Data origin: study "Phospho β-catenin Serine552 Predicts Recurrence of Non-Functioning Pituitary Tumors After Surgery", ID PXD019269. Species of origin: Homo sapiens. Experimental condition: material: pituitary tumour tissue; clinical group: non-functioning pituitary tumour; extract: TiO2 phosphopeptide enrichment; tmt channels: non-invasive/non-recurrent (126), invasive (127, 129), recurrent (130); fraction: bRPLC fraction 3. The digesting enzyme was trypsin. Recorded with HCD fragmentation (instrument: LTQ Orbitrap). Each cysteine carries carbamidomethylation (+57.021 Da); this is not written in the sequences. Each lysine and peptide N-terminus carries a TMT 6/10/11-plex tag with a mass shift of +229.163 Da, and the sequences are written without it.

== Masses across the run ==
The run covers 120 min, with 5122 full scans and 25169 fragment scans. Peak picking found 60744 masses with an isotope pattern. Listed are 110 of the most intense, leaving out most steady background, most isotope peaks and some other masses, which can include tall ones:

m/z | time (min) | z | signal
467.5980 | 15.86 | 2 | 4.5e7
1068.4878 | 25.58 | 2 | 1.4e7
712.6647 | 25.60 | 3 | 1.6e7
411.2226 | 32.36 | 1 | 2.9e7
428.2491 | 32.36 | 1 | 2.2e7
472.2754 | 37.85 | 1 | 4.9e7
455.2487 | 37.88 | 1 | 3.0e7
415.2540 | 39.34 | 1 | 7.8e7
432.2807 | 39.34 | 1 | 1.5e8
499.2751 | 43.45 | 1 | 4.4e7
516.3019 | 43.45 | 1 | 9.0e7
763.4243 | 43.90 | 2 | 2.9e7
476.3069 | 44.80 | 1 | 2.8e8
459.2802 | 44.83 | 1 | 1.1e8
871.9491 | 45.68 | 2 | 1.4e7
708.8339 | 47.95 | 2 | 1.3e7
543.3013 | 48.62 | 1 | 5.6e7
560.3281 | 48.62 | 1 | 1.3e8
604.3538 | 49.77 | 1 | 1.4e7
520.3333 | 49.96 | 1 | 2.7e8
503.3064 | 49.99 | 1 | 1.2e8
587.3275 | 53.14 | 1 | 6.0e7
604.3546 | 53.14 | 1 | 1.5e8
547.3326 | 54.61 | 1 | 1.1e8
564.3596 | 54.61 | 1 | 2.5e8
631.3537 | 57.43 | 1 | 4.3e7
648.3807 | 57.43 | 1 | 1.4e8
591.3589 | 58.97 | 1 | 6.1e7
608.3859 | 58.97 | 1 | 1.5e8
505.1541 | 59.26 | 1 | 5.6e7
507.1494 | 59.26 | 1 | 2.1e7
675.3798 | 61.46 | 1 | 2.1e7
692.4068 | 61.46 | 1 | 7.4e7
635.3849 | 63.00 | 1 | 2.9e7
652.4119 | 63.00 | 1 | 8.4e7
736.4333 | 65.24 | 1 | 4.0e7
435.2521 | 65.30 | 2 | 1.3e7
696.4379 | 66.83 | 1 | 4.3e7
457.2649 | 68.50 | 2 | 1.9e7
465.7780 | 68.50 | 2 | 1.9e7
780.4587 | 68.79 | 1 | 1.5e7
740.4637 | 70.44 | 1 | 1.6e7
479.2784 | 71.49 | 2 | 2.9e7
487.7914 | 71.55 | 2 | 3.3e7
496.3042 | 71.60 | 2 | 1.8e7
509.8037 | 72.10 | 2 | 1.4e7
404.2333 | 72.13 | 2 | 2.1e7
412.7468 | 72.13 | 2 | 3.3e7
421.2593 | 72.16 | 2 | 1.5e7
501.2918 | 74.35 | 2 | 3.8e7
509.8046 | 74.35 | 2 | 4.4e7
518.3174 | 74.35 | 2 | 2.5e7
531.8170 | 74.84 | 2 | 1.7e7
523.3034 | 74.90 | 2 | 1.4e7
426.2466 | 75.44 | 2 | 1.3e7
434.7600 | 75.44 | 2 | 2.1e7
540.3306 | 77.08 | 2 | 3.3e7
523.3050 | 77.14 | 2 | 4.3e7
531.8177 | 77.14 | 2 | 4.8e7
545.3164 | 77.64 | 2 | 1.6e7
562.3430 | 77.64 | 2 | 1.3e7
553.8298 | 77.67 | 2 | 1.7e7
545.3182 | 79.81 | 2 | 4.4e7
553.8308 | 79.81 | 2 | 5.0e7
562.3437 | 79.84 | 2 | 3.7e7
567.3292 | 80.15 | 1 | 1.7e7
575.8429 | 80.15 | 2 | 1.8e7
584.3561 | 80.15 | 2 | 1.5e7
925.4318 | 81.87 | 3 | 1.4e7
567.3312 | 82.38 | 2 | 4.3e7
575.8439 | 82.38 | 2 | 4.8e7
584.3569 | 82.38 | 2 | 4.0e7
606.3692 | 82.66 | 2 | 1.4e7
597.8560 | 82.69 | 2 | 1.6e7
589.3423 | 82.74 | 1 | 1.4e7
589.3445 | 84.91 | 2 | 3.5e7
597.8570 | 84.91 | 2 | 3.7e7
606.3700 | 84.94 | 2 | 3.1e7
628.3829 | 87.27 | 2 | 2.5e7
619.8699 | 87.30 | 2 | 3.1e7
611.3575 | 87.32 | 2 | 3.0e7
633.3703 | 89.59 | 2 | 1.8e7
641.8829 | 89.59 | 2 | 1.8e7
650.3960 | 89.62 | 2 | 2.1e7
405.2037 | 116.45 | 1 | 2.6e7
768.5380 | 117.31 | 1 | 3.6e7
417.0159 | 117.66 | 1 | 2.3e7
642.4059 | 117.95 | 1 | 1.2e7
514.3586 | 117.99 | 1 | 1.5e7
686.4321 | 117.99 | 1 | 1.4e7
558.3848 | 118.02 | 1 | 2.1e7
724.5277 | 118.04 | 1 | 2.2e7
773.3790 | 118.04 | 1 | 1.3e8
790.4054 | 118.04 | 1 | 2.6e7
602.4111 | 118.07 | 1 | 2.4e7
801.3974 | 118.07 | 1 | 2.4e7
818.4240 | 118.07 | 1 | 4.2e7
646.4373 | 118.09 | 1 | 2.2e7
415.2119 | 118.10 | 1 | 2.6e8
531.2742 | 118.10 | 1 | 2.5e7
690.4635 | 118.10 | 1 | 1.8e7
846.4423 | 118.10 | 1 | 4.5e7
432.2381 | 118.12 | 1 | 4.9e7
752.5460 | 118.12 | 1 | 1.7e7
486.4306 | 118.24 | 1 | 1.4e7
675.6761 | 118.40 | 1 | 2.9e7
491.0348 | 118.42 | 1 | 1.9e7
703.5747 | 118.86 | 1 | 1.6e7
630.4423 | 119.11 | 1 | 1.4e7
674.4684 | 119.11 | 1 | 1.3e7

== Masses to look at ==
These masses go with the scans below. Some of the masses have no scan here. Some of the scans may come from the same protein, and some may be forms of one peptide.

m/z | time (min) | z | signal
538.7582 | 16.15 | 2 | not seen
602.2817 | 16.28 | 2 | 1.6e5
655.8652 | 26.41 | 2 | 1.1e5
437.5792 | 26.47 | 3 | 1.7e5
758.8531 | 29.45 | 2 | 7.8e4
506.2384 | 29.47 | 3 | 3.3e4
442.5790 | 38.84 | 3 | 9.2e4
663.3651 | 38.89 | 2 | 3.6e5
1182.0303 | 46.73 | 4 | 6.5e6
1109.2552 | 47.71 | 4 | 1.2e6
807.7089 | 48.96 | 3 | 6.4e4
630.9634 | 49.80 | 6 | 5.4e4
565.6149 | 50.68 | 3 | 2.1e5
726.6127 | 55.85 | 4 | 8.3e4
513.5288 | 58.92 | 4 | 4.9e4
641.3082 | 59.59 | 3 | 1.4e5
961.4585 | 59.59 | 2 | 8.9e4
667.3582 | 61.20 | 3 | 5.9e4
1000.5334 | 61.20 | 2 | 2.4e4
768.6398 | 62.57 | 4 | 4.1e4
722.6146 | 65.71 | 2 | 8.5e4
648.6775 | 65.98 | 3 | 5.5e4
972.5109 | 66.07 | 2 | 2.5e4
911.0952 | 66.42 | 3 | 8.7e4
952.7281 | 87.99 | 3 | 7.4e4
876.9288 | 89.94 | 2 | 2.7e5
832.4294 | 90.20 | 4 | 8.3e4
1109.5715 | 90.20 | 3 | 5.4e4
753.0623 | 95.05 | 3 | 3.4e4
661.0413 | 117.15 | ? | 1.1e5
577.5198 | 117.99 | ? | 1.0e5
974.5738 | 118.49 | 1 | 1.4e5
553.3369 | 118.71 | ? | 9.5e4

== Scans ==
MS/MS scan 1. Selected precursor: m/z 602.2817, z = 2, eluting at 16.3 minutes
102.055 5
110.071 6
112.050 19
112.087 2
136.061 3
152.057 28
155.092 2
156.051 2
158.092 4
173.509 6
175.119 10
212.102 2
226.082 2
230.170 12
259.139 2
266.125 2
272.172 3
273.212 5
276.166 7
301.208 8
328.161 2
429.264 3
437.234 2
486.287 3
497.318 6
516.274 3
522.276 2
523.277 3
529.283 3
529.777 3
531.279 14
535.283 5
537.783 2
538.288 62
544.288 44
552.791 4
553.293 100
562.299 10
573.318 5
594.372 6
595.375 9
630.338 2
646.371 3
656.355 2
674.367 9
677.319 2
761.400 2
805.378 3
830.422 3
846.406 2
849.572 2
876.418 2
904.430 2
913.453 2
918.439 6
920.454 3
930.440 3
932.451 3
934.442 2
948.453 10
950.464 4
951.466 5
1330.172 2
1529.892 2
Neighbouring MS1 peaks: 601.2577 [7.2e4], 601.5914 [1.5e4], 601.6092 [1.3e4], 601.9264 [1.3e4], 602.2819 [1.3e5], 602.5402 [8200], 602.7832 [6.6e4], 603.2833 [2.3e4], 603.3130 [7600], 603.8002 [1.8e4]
Proposed sequence: AQGSTSS[Phospho]TR
Posterior probability: 95%
Other candidates: nothing close
From: Tyrosine-protein phosphatase non-receptor type substrate 1 (SIRPA, P78324)
Fragment matches: imm(R-NH3) (112.087); y1-NH3 (158.092); y1 (175.119); intact tag (230.170); y2-NH3 (259.139); a1 (273.212); y2 (276.166); b1 (301.208); b2 (429.264); b3 (486.287); precursor-H3PO4²⁺ (553.293); b4 (573.318); a5 (646.371); b5-H2O (656.355); b5 (674.367); y7-H3PO4 (677.319); b6 (761.400); y8-H3PO4 (805.378); b7-H3PO4 (830.422)

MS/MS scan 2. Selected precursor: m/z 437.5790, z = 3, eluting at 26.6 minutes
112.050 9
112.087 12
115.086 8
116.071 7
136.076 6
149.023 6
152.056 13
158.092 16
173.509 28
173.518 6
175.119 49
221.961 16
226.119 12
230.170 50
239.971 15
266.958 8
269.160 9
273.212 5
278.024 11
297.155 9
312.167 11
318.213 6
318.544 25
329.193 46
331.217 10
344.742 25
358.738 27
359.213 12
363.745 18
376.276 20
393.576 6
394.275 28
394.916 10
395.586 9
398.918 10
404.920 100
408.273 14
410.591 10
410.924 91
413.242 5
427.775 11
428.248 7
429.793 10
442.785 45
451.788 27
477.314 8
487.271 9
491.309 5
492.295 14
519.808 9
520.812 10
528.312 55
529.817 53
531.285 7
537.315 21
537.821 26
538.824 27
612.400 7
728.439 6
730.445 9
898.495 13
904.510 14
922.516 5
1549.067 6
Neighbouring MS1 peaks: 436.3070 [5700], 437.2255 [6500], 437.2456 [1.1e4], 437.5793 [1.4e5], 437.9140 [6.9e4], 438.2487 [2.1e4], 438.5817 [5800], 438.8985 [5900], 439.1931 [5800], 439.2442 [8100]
Proposed sequence: EKVS[Phospho]PGR
Posterior probability: 99%
Other candidates: nothing close
From: Huntingtin (HTT, P42858)
Fragment matches: imm(R-NH3) (112.087); y1-NH3 (158.092); y1 (175.119); intact tag (230.170); y3-NH3 (312.167); y3 (329.193); a1 (331.217); b2²⁺ (358.738); b1 (359.213); precursor-H3PO4³⁺ (404.920); b3²⁺ (408.273); y6-H3PO4²⁺ (427.775); b4-H3PO4²⁺ (442.785); b5-H3PO4²⁺ (491.309)

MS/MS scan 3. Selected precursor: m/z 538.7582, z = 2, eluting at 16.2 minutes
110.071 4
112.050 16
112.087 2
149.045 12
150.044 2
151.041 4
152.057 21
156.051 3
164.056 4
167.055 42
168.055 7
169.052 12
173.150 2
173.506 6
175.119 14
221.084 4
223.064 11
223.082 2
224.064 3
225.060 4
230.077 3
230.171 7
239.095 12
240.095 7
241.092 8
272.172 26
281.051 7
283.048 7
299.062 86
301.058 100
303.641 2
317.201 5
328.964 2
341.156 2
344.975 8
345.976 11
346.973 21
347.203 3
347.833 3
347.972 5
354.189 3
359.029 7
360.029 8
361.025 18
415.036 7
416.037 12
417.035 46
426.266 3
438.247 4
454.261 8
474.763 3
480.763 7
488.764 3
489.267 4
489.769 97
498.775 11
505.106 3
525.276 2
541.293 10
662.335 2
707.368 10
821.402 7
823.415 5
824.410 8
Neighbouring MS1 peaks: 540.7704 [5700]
Proposed sequence: SHSPS[Phospho]PR
Posterior probability: 98%
Other candidates: nothing close
From: Zinc finger protein 638 (ZNF638, Q14966)
Fragment matches: imm(H) (110.071); imm(R-NH3) (112.087); y1 (175.119); intact tag (230.171); y2 (272.172); b1 (317.201); b5-H3PO4²⁺ (354.189); a2 (426.266); y4-H3PO4 (438.247); b2 (454.261); precursor-H3PO4²⁺ (489.769); y5-H3PO4 (525.276); b3 (541.293); y6-H3PO4 (662.335); b5-H3PO4 (707.368)

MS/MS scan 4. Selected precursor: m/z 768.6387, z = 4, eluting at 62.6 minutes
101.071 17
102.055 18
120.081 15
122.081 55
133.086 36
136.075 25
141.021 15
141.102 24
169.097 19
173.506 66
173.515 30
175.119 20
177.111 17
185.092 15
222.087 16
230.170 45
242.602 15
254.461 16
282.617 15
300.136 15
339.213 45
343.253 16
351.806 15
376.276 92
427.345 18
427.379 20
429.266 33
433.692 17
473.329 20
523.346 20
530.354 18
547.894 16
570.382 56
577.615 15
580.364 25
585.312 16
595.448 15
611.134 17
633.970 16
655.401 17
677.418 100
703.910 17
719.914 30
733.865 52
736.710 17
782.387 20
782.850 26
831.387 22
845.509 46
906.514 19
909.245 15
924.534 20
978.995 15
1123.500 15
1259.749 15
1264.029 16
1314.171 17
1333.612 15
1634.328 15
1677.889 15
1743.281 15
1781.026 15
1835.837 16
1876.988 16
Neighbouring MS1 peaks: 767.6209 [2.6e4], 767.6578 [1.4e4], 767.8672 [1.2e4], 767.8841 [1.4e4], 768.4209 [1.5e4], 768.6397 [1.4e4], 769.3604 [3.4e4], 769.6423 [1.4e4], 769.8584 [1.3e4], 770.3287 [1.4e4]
Proposed sequence: AQPQDS[Phospho]ATFAHTPPPAQATPAPGFK
Posterior probability: 70%
Other candidates: AQPQDSAT[Phospho]FAHTPPPAQATPAPGFK (confidence 10%); AQPQDSATFAHT[Phospho]PPPAQATPAPGFK (confidence 5%)
Positional isomers that this scan does not fully resolve.
From: Histone-lysine N-methyltransferase SETD1B (SETD1B, Q9UPS6)
Fragment matches, assuming the first: imm(Q) (101.071); imm(F) (120.081); intact tag (230.170); y4²⁺ (339.213); y1 (376.276); b2 (429.266); y2 (523.346); y3 (580.364); y4 (677.418); b12-H3PO4²⁺ (733.865); b13-H3PO4²⁺ (782.387); b12²⁺ (782.850); b13²⁺ (831.387); y6 (845.509); b17-H3PO4²⁺ (978.995)

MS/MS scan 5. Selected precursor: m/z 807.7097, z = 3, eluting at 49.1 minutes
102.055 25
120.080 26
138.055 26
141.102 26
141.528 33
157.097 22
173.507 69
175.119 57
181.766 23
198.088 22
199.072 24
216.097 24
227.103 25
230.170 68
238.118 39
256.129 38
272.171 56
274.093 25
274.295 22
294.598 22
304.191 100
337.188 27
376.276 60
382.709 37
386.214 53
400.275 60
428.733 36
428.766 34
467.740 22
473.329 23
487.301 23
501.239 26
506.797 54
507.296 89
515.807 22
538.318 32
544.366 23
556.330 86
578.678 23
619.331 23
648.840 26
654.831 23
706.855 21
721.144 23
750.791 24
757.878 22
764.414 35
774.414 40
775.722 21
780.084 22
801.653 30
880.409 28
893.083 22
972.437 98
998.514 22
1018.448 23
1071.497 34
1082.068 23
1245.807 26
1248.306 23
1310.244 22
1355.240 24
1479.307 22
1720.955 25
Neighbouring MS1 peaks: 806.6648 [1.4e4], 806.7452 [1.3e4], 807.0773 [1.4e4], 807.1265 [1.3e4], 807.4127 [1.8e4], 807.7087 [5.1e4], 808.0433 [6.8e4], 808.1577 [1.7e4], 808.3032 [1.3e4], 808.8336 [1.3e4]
Proposed sequence: GLSS[Phospho]PEQSPGTVEENVDNPR
Posterior probability: 95%
Other candidates: nothing close
From: Ras-specific guanine nucleotide-releasing factor 2 (RASGRF2, O14827)
Fragment matches: imm(E) (102.055); y1 (175.119); intact tag (230.170); internal PGT-H2O (238.118); internal PGT (256.129); y2 (272.171); y3 (386.214); b2 (400.275); y4 (501.239); b4-H3PO4 (556.330); y8 (972.437); y9 (1071.497)

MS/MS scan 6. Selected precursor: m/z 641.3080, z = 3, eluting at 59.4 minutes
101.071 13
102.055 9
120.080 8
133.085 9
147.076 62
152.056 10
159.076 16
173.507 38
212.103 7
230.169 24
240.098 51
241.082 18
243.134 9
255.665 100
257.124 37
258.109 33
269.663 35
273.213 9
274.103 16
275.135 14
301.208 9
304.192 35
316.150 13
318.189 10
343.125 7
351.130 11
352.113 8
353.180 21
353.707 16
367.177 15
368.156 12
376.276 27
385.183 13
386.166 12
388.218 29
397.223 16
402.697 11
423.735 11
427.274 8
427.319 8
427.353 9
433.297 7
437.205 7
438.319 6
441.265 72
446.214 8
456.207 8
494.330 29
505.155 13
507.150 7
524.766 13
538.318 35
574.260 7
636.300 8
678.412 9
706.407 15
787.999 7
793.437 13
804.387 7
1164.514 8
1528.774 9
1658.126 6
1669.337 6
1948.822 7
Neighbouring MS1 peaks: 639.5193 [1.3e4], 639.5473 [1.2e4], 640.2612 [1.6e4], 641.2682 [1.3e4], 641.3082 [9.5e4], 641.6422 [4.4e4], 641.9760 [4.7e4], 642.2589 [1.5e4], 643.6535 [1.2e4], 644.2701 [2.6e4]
Proposed sequence: AAS[Phospho]PPASASDLIEQQQ
Posterior probability: 99%
Other candidates: nothing close
From: Striatin-interacting protein 1 (STRIP1, Q5VSL9)
Fragment matches: imm(Q) (101.071); imm(E) (102.055); y1 (147.076); intact tag (230.169); y2-H2O (257.124); y2-NH3 (258.109); a1 (273.213); internal ASD (274.103); y2 (275.135); b1 (301.208); internal SDL (316.150); internal PPAS (353.180); y3-H2O (385.183); y3-NH3 (386.166); b3-H3PO4 (441.265); b4-H3PO4 (538.318); b4 (636.300); b6-H3PO4 (706.407); b7-H3PO4 (793.437); b6 (804.387); b10 (1164.514)

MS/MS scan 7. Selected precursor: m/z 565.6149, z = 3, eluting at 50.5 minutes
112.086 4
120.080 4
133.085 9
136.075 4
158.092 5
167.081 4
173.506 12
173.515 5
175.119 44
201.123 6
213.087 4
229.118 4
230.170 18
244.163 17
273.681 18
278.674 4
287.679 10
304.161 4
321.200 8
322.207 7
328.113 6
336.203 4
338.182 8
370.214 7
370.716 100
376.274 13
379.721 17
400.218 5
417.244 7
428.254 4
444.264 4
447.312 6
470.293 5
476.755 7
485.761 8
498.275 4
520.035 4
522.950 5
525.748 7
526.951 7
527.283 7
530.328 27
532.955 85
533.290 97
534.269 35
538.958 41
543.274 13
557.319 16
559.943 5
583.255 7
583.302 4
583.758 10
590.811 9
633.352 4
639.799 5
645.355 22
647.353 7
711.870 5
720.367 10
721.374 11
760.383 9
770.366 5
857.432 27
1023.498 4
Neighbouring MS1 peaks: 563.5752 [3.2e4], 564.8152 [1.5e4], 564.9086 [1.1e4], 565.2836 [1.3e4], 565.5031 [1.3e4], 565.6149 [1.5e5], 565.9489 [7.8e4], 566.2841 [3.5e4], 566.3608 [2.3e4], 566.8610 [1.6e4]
Proposed sequence: TRSPS[Phospho]PDDILER
Posterior probability: 98%
Other candidates: nothing close
From: Serine/threonine-protein kinase PRP4 homolog (PRP4K, Q13523)
Fragment matches: imm(R-NH3) (112.086); y1-NH3 (158.092); y1 (175.119); internal DI-CO (201.123); internal PD (213.087); internal DI (229.118); intact tag (230.170); b2²⁺ (244.163); b3-H2O²⁺ (278.674); b3²⁺ (287.679); y2 (304.161); internal PDD (328.113); b4²⁺ (336.203); b5-H3PO4²⁺ (370.716); y3-NH3 (400.218); y3 (417.244); b2-NH3 (470.293); b7-H3PO4²⁺ (476.755); b7²⁺ (525.748); y4 (530.328); precursor-H3PO4³⁺ (532.955); precursor-H3PO4³⁺+i (533.290); b8-H3PO4²⁺ (534.269); b3-NH3 (557.319); precursor-NH3³⁺ (559.943); b8²⁺ (583.255); b8²⁺+i (583.758); b9-H3PO4²⁺ (590.811); b9²⁺ (639.799); y5 (645.355); b10-H3PO4²⁺ (647.353); b11-H3PO4²⁺ (711.870); y6 (760.383); y7 (857.432)

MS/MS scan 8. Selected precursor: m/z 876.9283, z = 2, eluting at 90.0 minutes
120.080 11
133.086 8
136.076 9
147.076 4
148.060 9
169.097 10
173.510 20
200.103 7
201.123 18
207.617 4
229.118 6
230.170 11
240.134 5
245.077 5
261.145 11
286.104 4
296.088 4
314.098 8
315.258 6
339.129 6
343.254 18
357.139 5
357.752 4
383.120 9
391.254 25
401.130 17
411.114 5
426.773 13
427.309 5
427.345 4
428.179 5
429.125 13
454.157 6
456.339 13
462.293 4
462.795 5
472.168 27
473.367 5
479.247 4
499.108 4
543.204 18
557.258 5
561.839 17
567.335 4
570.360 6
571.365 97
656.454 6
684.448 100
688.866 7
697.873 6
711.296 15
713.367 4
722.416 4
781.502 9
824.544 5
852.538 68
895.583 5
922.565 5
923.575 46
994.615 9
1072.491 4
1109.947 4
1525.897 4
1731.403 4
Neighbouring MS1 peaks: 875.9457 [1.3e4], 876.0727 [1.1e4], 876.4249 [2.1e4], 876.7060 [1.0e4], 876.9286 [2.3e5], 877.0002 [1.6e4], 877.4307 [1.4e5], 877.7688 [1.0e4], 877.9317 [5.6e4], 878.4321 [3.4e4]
Proposed sequence: LLDLPAAAS[Phospho]SEDIE
Posterior probability: 50%
Other candidates: LLDLPAAASS[Phospho]EDIE (confidence 50%)
Positional isomers that this scan does not fully resolve.
From: Galanin peptides (GAL, P22466)
Fragment matches, assuming the first: y1 (148.060); internal PA (169.097); internal LD-CO (201.123); internal LD (229.118); intact tag (230.170); internal PAA (240.134); internal ED (245.077); y2 (261.145); a1 (315.258); b1 (343.254); b2 (456.339); internal S[Phospho]SED (499.108); b3 (571.365); a4 (656.454); b4 (684.448); b5 (781.502); a6 (824.544); b6 (852.538); a7 (895.583); b7 (923.575); b8 (994.615)

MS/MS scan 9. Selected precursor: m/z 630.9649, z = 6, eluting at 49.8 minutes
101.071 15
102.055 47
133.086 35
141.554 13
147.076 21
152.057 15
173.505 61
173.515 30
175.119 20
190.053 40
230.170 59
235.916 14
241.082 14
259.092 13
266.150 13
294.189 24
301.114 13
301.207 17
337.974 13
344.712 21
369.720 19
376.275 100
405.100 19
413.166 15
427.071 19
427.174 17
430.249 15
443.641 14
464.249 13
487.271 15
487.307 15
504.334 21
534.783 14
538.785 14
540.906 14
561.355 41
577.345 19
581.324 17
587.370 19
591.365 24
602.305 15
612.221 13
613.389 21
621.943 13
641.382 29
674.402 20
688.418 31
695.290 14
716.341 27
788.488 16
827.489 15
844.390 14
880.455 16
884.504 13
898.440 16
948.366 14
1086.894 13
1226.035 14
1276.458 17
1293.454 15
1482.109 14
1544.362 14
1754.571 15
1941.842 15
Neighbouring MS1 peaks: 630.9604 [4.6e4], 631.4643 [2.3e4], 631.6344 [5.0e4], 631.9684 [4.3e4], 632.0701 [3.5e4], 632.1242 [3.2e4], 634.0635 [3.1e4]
Proposed sequence: AEGN[Deamidated]NQAPGEEEEEEEEATNTHPPASLPSQK as its M+2 isotope
Posterior probability: 80%
Other candidates: AEGNN[Deamidated]QAPGEEEEEEEEATNTHPPASLPSQK as its M+2 isotope (confidence 10%)
From: Chromogranin-A (CHGA, P10645)
Fragment matches, assuming the first: imm(Q) (101.071); imm(E) (102.055); intact tag (230.170); internal PPA (266.150); b1 (301.207); y4²⁺ (344.712); y1 (376.275); internal PGEE (413.166); b2 (430.249); b3 (487.271); y2-NH3 (487.307); y2 (504.334); y9²⁺ (577.345); y3 (591.365); y4 (688.418); b5 (716.341); b6 (844.390)

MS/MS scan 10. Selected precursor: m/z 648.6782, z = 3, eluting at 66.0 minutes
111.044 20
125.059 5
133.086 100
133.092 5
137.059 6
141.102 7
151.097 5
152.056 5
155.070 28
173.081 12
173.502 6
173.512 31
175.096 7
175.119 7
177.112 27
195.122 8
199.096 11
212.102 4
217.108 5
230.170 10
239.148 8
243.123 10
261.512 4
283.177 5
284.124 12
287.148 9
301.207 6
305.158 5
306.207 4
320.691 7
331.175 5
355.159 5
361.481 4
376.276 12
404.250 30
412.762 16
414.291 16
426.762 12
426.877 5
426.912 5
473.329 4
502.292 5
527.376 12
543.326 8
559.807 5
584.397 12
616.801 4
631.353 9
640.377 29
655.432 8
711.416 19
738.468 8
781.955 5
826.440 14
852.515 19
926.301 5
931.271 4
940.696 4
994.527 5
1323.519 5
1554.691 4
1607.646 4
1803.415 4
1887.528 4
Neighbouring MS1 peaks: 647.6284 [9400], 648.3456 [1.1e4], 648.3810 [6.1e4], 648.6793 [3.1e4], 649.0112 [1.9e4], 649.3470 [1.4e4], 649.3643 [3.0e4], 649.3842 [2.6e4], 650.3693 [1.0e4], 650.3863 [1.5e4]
Proposed sequence: ALIGAT[Phospho]NPADAPPGTIR
Posterior probability: 99%
Other candidates: nothing close
From: Nucleoside diphosphate kinase 3 (NME3, Q13232)
Fragment matches: y1 (175.119); intact tag (230.170); internal PAD (284.124); b1 (301.207); y6²⁺ (320.691); internal PADA (355.159); b2 (414.291); b3 (527.376); y5 (543.326); b4 (584.397); y6 (640.377); b5 (655.432); y7 (711.416); b6-H3PO4 (738.468); y8 (826.440); b7-H3PO4 (852.515); y10 (994.527)

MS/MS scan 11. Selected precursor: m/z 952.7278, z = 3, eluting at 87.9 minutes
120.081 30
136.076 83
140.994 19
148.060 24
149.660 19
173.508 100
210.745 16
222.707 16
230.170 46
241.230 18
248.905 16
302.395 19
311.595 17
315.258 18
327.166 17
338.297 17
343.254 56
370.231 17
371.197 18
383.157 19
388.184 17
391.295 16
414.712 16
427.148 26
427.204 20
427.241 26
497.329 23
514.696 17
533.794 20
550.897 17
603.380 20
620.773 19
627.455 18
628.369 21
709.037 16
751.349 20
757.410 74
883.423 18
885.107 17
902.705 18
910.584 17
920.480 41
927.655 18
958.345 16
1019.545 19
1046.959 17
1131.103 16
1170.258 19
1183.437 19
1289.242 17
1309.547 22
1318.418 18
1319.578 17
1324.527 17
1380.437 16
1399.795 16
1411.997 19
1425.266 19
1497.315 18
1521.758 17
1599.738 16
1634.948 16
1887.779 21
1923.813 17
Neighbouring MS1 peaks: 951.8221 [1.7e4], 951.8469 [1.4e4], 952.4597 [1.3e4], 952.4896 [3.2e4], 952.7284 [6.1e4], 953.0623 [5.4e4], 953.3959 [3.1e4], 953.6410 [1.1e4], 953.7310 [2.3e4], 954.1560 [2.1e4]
Proposed sequence: LPGMEYVDGDFQCHTFDSS[Phospho]NVE
Posterior probability: 35%
Other candidates: LPGMEYVDGDFQCHTFDS[Phospho]SNVE (confidence 35%); LPGMEYVDGDFQCHT[Phospho]FDSSNVE (confidence 20%)
Positional isomers that this scan does not fully resolve.
From: Insulin-like growth factor-binding protein 5 (IGFBP5, P24593)
Fragment matches, assuming the first: imm(F) (120.081); imm(Y) (136.076); y1 (148.060); intact tag (230.170); a1 (315.258); b1 (343.254); b3 (497.329); b4 (628.369); b5 (757.410); b6 (920.480); b7 (1019.545)

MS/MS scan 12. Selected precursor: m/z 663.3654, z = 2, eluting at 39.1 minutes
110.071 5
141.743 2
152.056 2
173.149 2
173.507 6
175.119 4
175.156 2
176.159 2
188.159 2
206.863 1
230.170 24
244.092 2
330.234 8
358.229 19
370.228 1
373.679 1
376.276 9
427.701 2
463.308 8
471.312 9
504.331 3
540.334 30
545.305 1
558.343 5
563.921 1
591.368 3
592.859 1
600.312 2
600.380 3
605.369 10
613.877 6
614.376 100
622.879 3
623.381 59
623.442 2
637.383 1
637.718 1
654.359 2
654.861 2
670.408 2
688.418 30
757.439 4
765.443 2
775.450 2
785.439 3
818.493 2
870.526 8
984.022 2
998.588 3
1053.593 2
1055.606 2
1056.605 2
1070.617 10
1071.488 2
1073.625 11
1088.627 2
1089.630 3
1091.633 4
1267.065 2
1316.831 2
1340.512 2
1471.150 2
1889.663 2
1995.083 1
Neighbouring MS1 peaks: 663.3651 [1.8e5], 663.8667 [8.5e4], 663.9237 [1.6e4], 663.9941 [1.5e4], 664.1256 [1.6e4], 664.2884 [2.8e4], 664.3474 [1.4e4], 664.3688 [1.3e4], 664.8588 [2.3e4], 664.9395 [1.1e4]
Proposed sequence: QLS[Phospho]PQSK
Posterior probability: 99%
Other candidates: nothing close
From: Zinc finger CCCH domain-containing protein 18 (ZC3H18, Q86VM9)
Fragment matches: intact tag (230.170); a1 (330.234); b1 (358.229); y1 (376.276); y2 (463.308); b2 (471.312); b3-H3PO4 (540.334); y3 (591.368); precursor-H3PO4²⁺ (614.376); b4-H3PO4 (637.383); precursor-H2O²⁺ (654.359); precursor-H2O²⁺+i (654.861); y4-H2O (670.408); y4 (688.418); y5-H3PO4 (757.439); b5-H3PO4 (765.443); y6-H3PO4 (870.526)

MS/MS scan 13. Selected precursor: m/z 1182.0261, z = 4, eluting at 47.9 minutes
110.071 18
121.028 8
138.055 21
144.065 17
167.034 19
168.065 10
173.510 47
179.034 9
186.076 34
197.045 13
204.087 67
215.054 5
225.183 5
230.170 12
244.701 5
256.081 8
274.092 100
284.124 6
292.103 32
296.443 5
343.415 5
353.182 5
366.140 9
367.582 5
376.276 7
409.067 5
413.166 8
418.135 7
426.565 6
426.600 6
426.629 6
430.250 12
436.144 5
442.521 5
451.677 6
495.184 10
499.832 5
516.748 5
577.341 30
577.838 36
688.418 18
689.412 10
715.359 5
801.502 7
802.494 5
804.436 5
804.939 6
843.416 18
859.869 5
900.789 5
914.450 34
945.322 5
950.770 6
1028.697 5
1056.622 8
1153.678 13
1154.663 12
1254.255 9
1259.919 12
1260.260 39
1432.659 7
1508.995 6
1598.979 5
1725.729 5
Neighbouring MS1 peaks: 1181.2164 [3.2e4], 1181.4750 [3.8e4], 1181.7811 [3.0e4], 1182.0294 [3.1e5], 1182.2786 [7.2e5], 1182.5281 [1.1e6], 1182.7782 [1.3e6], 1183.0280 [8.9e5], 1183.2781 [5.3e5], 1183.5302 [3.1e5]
Proposed sequence: none found

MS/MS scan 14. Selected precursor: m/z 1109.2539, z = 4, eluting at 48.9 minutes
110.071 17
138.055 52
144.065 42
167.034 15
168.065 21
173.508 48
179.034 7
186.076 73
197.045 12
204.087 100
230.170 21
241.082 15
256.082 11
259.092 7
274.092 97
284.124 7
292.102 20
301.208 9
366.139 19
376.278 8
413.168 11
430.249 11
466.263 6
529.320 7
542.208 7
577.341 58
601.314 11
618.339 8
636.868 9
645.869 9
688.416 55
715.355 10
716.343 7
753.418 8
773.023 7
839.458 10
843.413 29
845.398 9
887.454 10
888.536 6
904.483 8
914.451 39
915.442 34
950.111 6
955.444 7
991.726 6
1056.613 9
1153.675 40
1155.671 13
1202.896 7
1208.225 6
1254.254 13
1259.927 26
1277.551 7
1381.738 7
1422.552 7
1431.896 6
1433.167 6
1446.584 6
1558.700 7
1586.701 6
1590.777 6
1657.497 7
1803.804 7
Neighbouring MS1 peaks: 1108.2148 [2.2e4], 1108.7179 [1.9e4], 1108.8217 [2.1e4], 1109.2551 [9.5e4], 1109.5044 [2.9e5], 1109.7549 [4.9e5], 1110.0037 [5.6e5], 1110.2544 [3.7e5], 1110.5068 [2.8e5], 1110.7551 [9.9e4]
Proposed sequence: AEGNNQAPGEEEEEEEEATNTHPPASLPSQK + O-linked sugar of composition HexNAc1Hex1NeuAc1 (+656.228 Da) (site open)
Posterior probability: 90%
Other candidates: nothing close
From: Chromogranin-A (CHGA, P10645)
Fragment matches: imm(H) (110.071); ox HexNAc fragment (138.055); ox HexNAc fragment (144.065); ox HexNAc-2H2O (168.065); ox HexNAc-H2O (186.076); ox HexNAc (204.087); intact tag (230.170); internal EE-H2O (241.082); internal EE (259.092); ox NeuAc-H2O (274.092); internal PGE (284.124); ox NeuAc (292.102); b1 (301.208); ox HexHexNAc (366.139); y1 (376.278); internal PGEE (413.168); b2 (430.249); internal PPASL (466.263); internal PGEEE (542.208); y9²⁺ (577.341); b4 (601.314); y10-H2O²⁺ (636.868); y10²⁺ (645.869); y4 (688.416); b5 (715.355); y12²⁺ (753.418); y14²⁺ (839.458); b6 (843.413); y6 (888.536); b7 (914.451); y24³⁺ (955.444); y8 (1056.613); y9 (1153.675); Y0³⁺ (1259.927)

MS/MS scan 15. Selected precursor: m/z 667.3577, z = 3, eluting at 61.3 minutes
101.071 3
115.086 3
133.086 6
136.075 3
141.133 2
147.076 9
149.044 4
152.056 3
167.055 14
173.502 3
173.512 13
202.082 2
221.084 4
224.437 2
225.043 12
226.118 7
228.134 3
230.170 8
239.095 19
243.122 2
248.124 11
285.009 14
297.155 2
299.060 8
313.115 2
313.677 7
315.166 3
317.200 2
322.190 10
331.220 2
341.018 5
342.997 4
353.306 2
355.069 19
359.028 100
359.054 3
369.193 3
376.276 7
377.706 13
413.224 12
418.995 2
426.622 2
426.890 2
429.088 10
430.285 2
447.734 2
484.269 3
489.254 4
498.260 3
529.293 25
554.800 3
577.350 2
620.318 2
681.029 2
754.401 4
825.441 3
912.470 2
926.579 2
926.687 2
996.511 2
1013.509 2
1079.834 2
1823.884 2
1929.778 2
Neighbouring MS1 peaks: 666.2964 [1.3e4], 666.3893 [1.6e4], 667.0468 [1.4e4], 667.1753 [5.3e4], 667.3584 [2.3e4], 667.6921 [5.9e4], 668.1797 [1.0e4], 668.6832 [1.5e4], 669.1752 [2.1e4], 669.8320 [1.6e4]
Proposed sequence: GAGNPQASTLALQSNITQ
Posterior probability: 90%
Other candidates: nothing close
From: Treacle protein (TCOF1, Q13428)
Fragment matches: imm(Q) (101.071); y1 (147.076); intact tag (230.170); y2 (248.124); b4 (529.293); b6 (754.401); b7 (825.441); b8 (912.470); b9 (1013.509)

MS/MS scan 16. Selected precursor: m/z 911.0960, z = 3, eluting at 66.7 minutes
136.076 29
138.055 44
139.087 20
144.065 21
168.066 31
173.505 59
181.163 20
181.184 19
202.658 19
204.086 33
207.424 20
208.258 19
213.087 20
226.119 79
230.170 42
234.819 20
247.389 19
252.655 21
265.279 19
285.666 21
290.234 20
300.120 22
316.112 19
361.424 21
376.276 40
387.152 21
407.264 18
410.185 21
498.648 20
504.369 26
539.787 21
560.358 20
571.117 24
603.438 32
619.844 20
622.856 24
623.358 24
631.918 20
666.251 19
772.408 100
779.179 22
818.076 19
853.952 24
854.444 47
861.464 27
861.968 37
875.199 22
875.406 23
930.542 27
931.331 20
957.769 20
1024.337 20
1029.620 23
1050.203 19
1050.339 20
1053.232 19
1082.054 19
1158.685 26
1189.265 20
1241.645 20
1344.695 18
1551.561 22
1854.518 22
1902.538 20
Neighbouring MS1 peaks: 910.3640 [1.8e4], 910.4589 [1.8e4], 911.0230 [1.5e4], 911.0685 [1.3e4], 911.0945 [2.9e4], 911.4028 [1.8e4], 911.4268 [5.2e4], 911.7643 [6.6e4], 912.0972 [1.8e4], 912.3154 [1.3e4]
Proposed sequence: VCFPERILEDSGFDEQQ[Deamidated]EFR
Posterior probability: 15%
Other candidates: VCFPERILEDSGFDEQ[Deamidated]QEFR (confidence 10%); QGPHFAEYLHWDVTEECEVR (confidence 5%)
From: TBC1 domain family member 4 (TBC1D4, O60343), if the peptide is right
Fragment matches, assuming the first: y3²⁺ (226.119); intact tag (230.170); y6-H2O²⁺ (410.185); b8²⁺ (622.856); b8²⁺+i (623.358)

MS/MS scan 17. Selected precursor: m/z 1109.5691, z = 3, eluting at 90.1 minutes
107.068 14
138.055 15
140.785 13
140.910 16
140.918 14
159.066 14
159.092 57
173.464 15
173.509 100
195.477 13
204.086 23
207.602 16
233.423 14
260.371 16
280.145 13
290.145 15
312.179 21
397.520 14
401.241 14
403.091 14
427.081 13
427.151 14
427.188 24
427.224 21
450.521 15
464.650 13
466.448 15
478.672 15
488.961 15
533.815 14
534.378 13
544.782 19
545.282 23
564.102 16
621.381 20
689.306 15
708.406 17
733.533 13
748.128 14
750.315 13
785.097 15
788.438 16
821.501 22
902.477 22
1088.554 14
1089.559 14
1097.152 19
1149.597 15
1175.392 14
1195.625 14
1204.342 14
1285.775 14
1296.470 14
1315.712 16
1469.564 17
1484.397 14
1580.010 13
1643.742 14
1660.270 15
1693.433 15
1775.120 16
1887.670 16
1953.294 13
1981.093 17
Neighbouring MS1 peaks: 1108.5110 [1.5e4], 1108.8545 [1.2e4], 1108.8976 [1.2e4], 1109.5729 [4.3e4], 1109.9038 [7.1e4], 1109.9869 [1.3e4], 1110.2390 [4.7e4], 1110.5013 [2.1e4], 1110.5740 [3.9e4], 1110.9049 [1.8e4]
Proposed sequence: LQETSNWLLSQQQADGSFQDLSPVIHR
Posterior probability: 90%
Other candidates: nothing close
From: Complement C4-B (C4B, P0C0L5)
Fragment matches: imm(W) (159.092); y2 (312.179); y5 (621.381); y6 (708.406); b5 (788.438); y7 (821.501); b6 (902.477); b7 (1088.554); b7+i (1089.559)

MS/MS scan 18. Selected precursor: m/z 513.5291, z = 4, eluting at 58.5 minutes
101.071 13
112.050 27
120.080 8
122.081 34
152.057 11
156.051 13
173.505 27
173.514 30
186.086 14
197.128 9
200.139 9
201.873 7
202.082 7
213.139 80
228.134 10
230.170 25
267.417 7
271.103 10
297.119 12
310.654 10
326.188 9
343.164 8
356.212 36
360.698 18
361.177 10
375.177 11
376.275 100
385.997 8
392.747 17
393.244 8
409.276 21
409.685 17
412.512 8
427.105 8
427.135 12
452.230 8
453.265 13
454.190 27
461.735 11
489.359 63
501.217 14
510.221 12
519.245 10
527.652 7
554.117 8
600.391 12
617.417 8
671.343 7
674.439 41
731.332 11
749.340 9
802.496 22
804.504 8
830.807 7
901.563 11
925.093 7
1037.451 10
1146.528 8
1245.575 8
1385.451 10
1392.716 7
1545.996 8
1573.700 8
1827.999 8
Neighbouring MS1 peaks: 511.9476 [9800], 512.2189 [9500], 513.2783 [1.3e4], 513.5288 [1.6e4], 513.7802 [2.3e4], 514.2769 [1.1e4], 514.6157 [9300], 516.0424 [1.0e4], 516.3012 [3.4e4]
Proposed sequence: GS[Phospho]PPTSSNIVQGQIK
Posterior probability: 99%
Other candidates: nothing close
From: WD repeat-containing protein 7 (WDR7, Q9Y4E6)
Fragment matches: imm(Q) (101.071); intact tag (230.170); b2-H3PO4 (356.212); y1 (376.275); b3-H3PO4 (453.265); b2 (454.190); y2 (489.359); y3-NH3 (600.391); y3 (617.417); y4 (674.439); b5-H2O (731.332); b5 (749.340); y5 (802.496); y6 (901.563); b8 (1037.451)

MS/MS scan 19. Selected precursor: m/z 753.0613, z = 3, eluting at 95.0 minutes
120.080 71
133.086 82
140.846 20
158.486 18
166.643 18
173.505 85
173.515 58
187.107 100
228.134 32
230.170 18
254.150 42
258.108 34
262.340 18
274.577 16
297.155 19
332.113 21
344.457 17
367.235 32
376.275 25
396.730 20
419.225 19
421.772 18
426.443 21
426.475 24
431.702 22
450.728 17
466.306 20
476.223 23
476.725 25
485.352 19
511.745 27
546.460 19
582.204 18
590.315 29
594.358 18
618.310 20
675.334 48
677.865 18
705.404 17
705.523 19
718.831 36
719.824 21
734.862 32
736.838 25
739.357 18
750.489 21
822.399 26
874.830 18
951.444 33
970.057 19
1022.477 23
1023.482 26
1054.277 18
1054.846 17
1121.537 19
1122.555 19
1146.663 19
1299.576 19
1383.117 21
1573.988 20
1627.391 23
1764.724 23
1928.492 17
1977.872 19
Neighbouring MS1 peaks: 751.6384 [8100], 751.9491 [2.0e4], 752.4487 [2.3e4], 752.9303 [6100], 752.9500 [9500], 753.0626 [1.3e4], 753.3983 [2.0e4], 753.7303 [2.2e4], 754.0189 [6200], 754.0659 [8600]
Proposed sequence: ECVGFEAVQEVPVGLVQPA
Posterior probability: 90%
Other candidates: nothing close
From: Complement C4-B (C4B, P0C0L5) (or a close relative)
Fragment matches: imm(F) (120.080); y2 (187.107); intact tag (230.170); internal PVG (254.150); y3-H2O (297.155); internal PVGL (367.235); a3 (590.315); internal PVGLVQ (594.358); b3 (618.310); b4 (675.334); b5 (822.399); b6 (951.444); b7 (1022.477); b7+i (1023.482); b8 (1121.537)

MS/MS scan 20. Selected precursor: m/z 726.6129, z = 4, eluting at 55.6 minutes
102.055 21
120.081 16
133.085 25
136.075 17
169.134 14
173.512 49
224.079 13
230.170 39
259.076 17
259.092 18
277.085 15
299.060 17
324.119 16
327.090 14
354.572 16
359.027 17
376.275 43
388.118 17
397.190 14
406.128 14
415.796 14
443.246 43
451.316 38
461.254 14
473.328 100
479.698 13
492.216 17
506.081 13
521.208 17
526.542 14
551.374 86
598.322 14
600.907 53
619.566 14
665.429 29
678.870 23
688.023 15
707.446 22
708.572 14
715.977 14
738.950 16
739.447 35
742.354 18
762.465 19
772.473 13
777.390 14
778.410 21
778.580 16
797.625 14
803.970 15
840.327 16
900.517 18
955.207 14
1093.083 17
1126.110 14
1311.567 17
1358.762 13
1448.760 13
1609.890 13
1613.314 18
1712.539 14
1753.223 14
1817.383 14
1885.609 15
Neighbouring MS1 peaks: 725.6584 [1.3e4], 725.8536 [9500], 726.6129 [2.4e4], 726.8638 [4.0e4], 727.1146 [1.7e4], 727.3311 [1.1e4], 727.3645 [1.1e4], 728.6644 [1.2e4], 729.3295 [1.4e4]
Proposed sequence: SGSPS[Phospho]DNSGAEEM[Oxidation]EVSLAKPK
Posterior probability: 55%
Other candidates: SGS[Phospho]PSDNSGAEEM[Oxidation]EVSLAKPK (confidence 40%)
Positional isomers that this scan does not fully resolve.
From: RAC-alpha serine/threonine-protein kinase (AKT1, P31749)
Fragment matches, assuming the first: imm(E) (102.055); intact tag (230.170); y1 (376.275); internal EEM[Oxidation]-H2O (388.118); internal EEM[Oxidation] (406.128); y3²⁺ (415.796); b3-H2O (443.246); y4²⁺ (451.316); b3 (461.254); y2 (473.328); y6²⁺ (551.374); y7²⁺ (600.907); y8²⁺ (665.429); y9²⁺ (738.950); b6-H3PO4 (742.354); b6 (840.327)

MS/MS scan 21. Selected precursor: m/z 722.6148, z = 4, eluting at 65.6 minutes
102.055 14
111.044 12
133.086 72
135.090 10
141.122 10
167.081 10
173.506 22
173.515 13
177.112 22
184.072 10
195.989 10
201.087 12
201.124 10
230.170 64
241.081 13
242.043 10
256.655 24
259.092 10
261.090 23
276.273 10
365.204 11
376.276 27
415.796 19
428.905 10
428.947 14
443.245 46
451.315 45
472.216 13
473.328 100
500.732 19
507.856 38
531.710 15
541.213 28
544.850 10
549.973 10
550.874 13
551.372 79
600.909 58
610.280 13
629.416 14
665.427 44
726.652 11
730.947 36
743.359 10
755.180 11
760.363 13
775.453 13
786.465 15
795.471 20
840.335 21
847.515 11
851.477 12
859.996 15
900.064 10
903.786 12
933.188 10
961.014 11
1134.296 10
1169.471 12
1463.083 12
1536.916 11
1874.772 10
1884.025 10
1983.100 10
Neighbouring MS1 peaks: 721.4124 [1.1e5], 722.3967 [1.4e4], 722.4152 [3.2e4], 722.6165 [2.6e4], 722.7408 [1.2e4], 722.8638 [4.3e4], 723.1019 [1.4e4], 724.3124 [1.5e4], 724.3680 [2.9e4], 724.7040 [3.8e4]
Proposed sequence: SGS[Phospho]PSDNSGAEEMEVSLAKPK
Posterior probability: 85%
Other candidates: S[Phospho]GSPSDNSGAEEMEVSLAKPK (confidence 10%)
Positional isomers that this scan does not fully resolve.
From: RAC-alpha serine/threonine-protein kinase (AKT1, P31749)
Fragment matches, assuming the first: imm(E) (102.055); internal AE (201.087); internal SL (201.124); intact tag (230.170); internal EE-H2O (241.081); internal EE (259.092); internal EM (261.090); y1 (376.276); y3²⁺ (415.796); b3-H3PO4 (443.245); y4²⁺ (451.315); y2 (473.328); y5²⁺ (507.856); y6²⁺ (551.372); y7²⁺ (600.909); internal SLAK (629.416); y8²⁺ (665.427); y9²⁺ (730.947); y10-H2O²⁺ (786.465); y10²⁺ (795.471); b6 (840.335); y11-NH3²⁺ (851.477); y11²⁺ (859.996); b10 (1169.471)

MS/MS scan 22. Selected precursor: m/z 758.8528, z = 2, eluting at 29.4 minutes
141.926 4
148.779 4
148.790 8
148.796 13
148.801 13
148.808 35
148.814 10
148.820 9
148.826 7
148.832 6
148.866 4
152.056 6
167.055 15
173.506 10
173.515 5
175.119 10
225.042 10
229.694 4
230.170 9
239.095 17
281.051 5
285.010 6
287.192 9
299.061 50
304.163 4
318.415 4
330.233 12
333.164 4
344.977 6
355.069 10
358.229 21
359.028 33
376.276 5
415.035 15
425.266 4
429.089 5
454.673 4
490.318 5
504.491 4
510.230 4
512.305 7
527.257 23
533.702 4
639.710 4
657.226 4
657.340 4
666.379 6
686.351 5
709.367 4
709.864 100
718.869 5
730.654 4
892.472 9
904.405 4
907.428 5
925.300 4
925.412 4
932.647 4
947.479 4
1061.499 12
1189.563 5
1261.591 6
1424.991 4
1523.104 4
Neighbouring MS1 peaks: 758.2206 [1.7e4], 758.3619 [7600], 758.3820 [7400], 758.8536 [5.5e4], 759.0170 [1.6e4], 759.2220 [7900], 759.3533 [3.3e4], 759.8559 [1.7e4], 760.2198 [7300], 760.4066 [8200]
Proposed sequence: GAPGPGPEPGS[Phospho]ER
Posterior probability: 99%
Other candidates: nothing close
From: Serine/arginine repetitive matrix protein 3 (SRRM3, A6NNA2)
Fragment matches: y1 (175.119); intact tag (230.170); b1 (287.192); y2 (304.163); a2 (330.233); b2 (358.229); y8²⁺ (454.673); b4 (512.305); y5-H3PO4 (527.257); b6 (666.379); precursor-H3PO4²⁺ (709.864); b8 (892.472); y9-H3PO4 (907.428); y11-H3PO4 (1061.499)

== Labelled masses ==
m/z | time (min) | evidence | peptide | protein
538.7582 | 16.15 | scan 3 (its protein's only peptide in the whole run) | SHSPS[Phospho]PR | ZNF638 (rests on one peptide)
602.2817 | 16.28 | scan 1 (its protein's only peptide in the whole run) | AQGSTSS[Phospho]TR | SIRPA (rests on one peptide)
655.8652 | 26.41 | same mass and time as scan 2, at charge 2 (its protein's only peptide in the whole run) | EKVS[Phospho]PGR | HTT (rests on one peptide)
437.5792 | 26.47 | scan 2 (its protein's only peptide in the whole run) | EKVS[Phospho]PGR | HTT (rests on one peptide)
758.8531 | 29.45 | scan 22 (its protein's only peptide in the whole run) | GAPGPGPEPGS[Phospho]ER | SRRM3 (rests on one peptide)
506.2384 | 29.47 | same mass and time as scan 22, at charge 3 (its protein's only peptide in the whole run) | GAPGPGPEPGS[Phospho]ER | SRRM3 (rests on one peptide)
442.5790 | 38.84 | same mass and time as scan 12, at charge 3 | QLS[Phospho]PQSK | ZC3H18
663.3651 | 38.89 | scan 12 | QLS[Phospho]PQSK | ZC3H18
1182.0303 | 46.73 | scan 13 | not assigned | -
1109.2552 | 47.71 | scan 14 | AEGNNQAPGEEEEEEEEATNTHPPASLPSQK with O-linked sugar of composition HexNAc1Hex1NeuAc1 (+656.228 Da); the site is not settled | CHGA
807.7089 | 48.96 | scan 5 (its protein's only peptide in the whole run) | GLSS[Phospho]PEQSPGTVEENVDNPR | RASGRF2 (rests on one peptide)
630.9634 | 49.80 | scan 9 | AEGN[Deamidated]NQAPGEEEEEEEEATNTHPPASLPSQK as its M+2 isotope (uncertain) | CHGA
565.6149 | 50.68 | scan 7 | TRSPS[Phospho]PDDILER | PRP4K
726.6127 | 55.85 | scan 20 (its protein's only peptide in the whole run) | SGSPS[Phospho]DNSGAEEM[Oxidation]EVSLAKPK (site uncertain) | AKT1 (rests on one peptide)
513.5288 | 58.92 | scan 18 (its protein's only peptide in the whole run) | GS[Phospho]PPTSSNIVQGQIK | WDR7 (rests on one peptide)
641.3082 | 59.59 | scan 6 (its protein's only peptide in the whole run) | AAS[Phospho]PPASASDLIEQQQ | STRIP1 (rests on one peptide)
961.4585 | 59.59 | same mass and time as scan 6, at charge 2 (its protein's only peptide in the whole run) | AAS[Phospho]PPASASDLIEQQQ | STRIP1 (rests on one peptide)
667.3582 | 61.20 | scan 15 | GAGNPQASTLALQSNITQ | TCOF1
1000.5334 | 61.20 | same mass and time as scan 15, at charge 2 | GAGNPQASTLALQSNITQ | TCOF1
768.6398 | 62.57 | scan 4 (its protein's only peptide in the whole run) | AQPQDS[Phospho]ATFAHTPPPAQATPAPGFK (site uncertain) | SETD1B (rests on one peptide)
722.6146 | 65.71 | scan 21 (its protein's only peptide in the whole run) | SGS[Phospho]PSDNSGAEEMEVSLAKPK (site uncertain) | AKT1 (rests on one peptide)
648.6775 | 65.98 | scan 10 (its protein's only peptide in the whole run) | ALIGAT[Phospho]NPADAPPGTIR | NME3 (rests on one peptide)
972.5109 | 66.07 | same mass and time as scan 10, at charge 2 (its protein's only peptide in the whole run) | ALIGAT[Phospho]NPADAPPGTIR | NME3 (rests on one peptide)
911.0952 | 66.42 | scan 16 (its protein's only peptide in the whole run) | VCFPERILEDSGFDEQQ[Deamidated]EFR (only a guess) | TBC1D4, if the peptide is right (rests on one peptide)
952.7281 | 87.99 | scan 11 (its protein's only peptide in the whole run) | LPGMEYVDGDFQCHTFDSS[Phospho]NVE (site uncertain) | IGFBP5 (rests on one peptide)
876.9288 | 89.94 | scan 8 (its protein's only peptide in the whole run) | LLDLPAAAS[Phospho]SEDIE (site uncertain) | GAL (rests on one peptide)
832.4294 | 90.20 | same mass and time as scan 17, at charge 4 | LQETSNWLLSQQQADGSFQDLSPVIHR | C4B
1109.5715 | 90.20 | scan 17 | LQETSNWLLSQQQADGSFQDLSPVIHR | C4B
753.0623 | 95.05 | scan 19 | ECVGFEAVQEVPVGLVQPA | C4B (or a close relative)
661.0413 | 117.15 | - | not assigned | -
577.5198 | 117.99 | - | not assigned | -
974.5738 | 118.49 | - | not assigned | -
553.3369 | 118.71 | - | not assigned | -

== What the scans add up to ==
- Scans 17 and 19: 2 peptides of Complement C4-B (C4B, P0C0L5). These scans cover residues 1100-1126 and 1534-1552 of its 1744 residues. 1 of the peptides could also come from a close relative.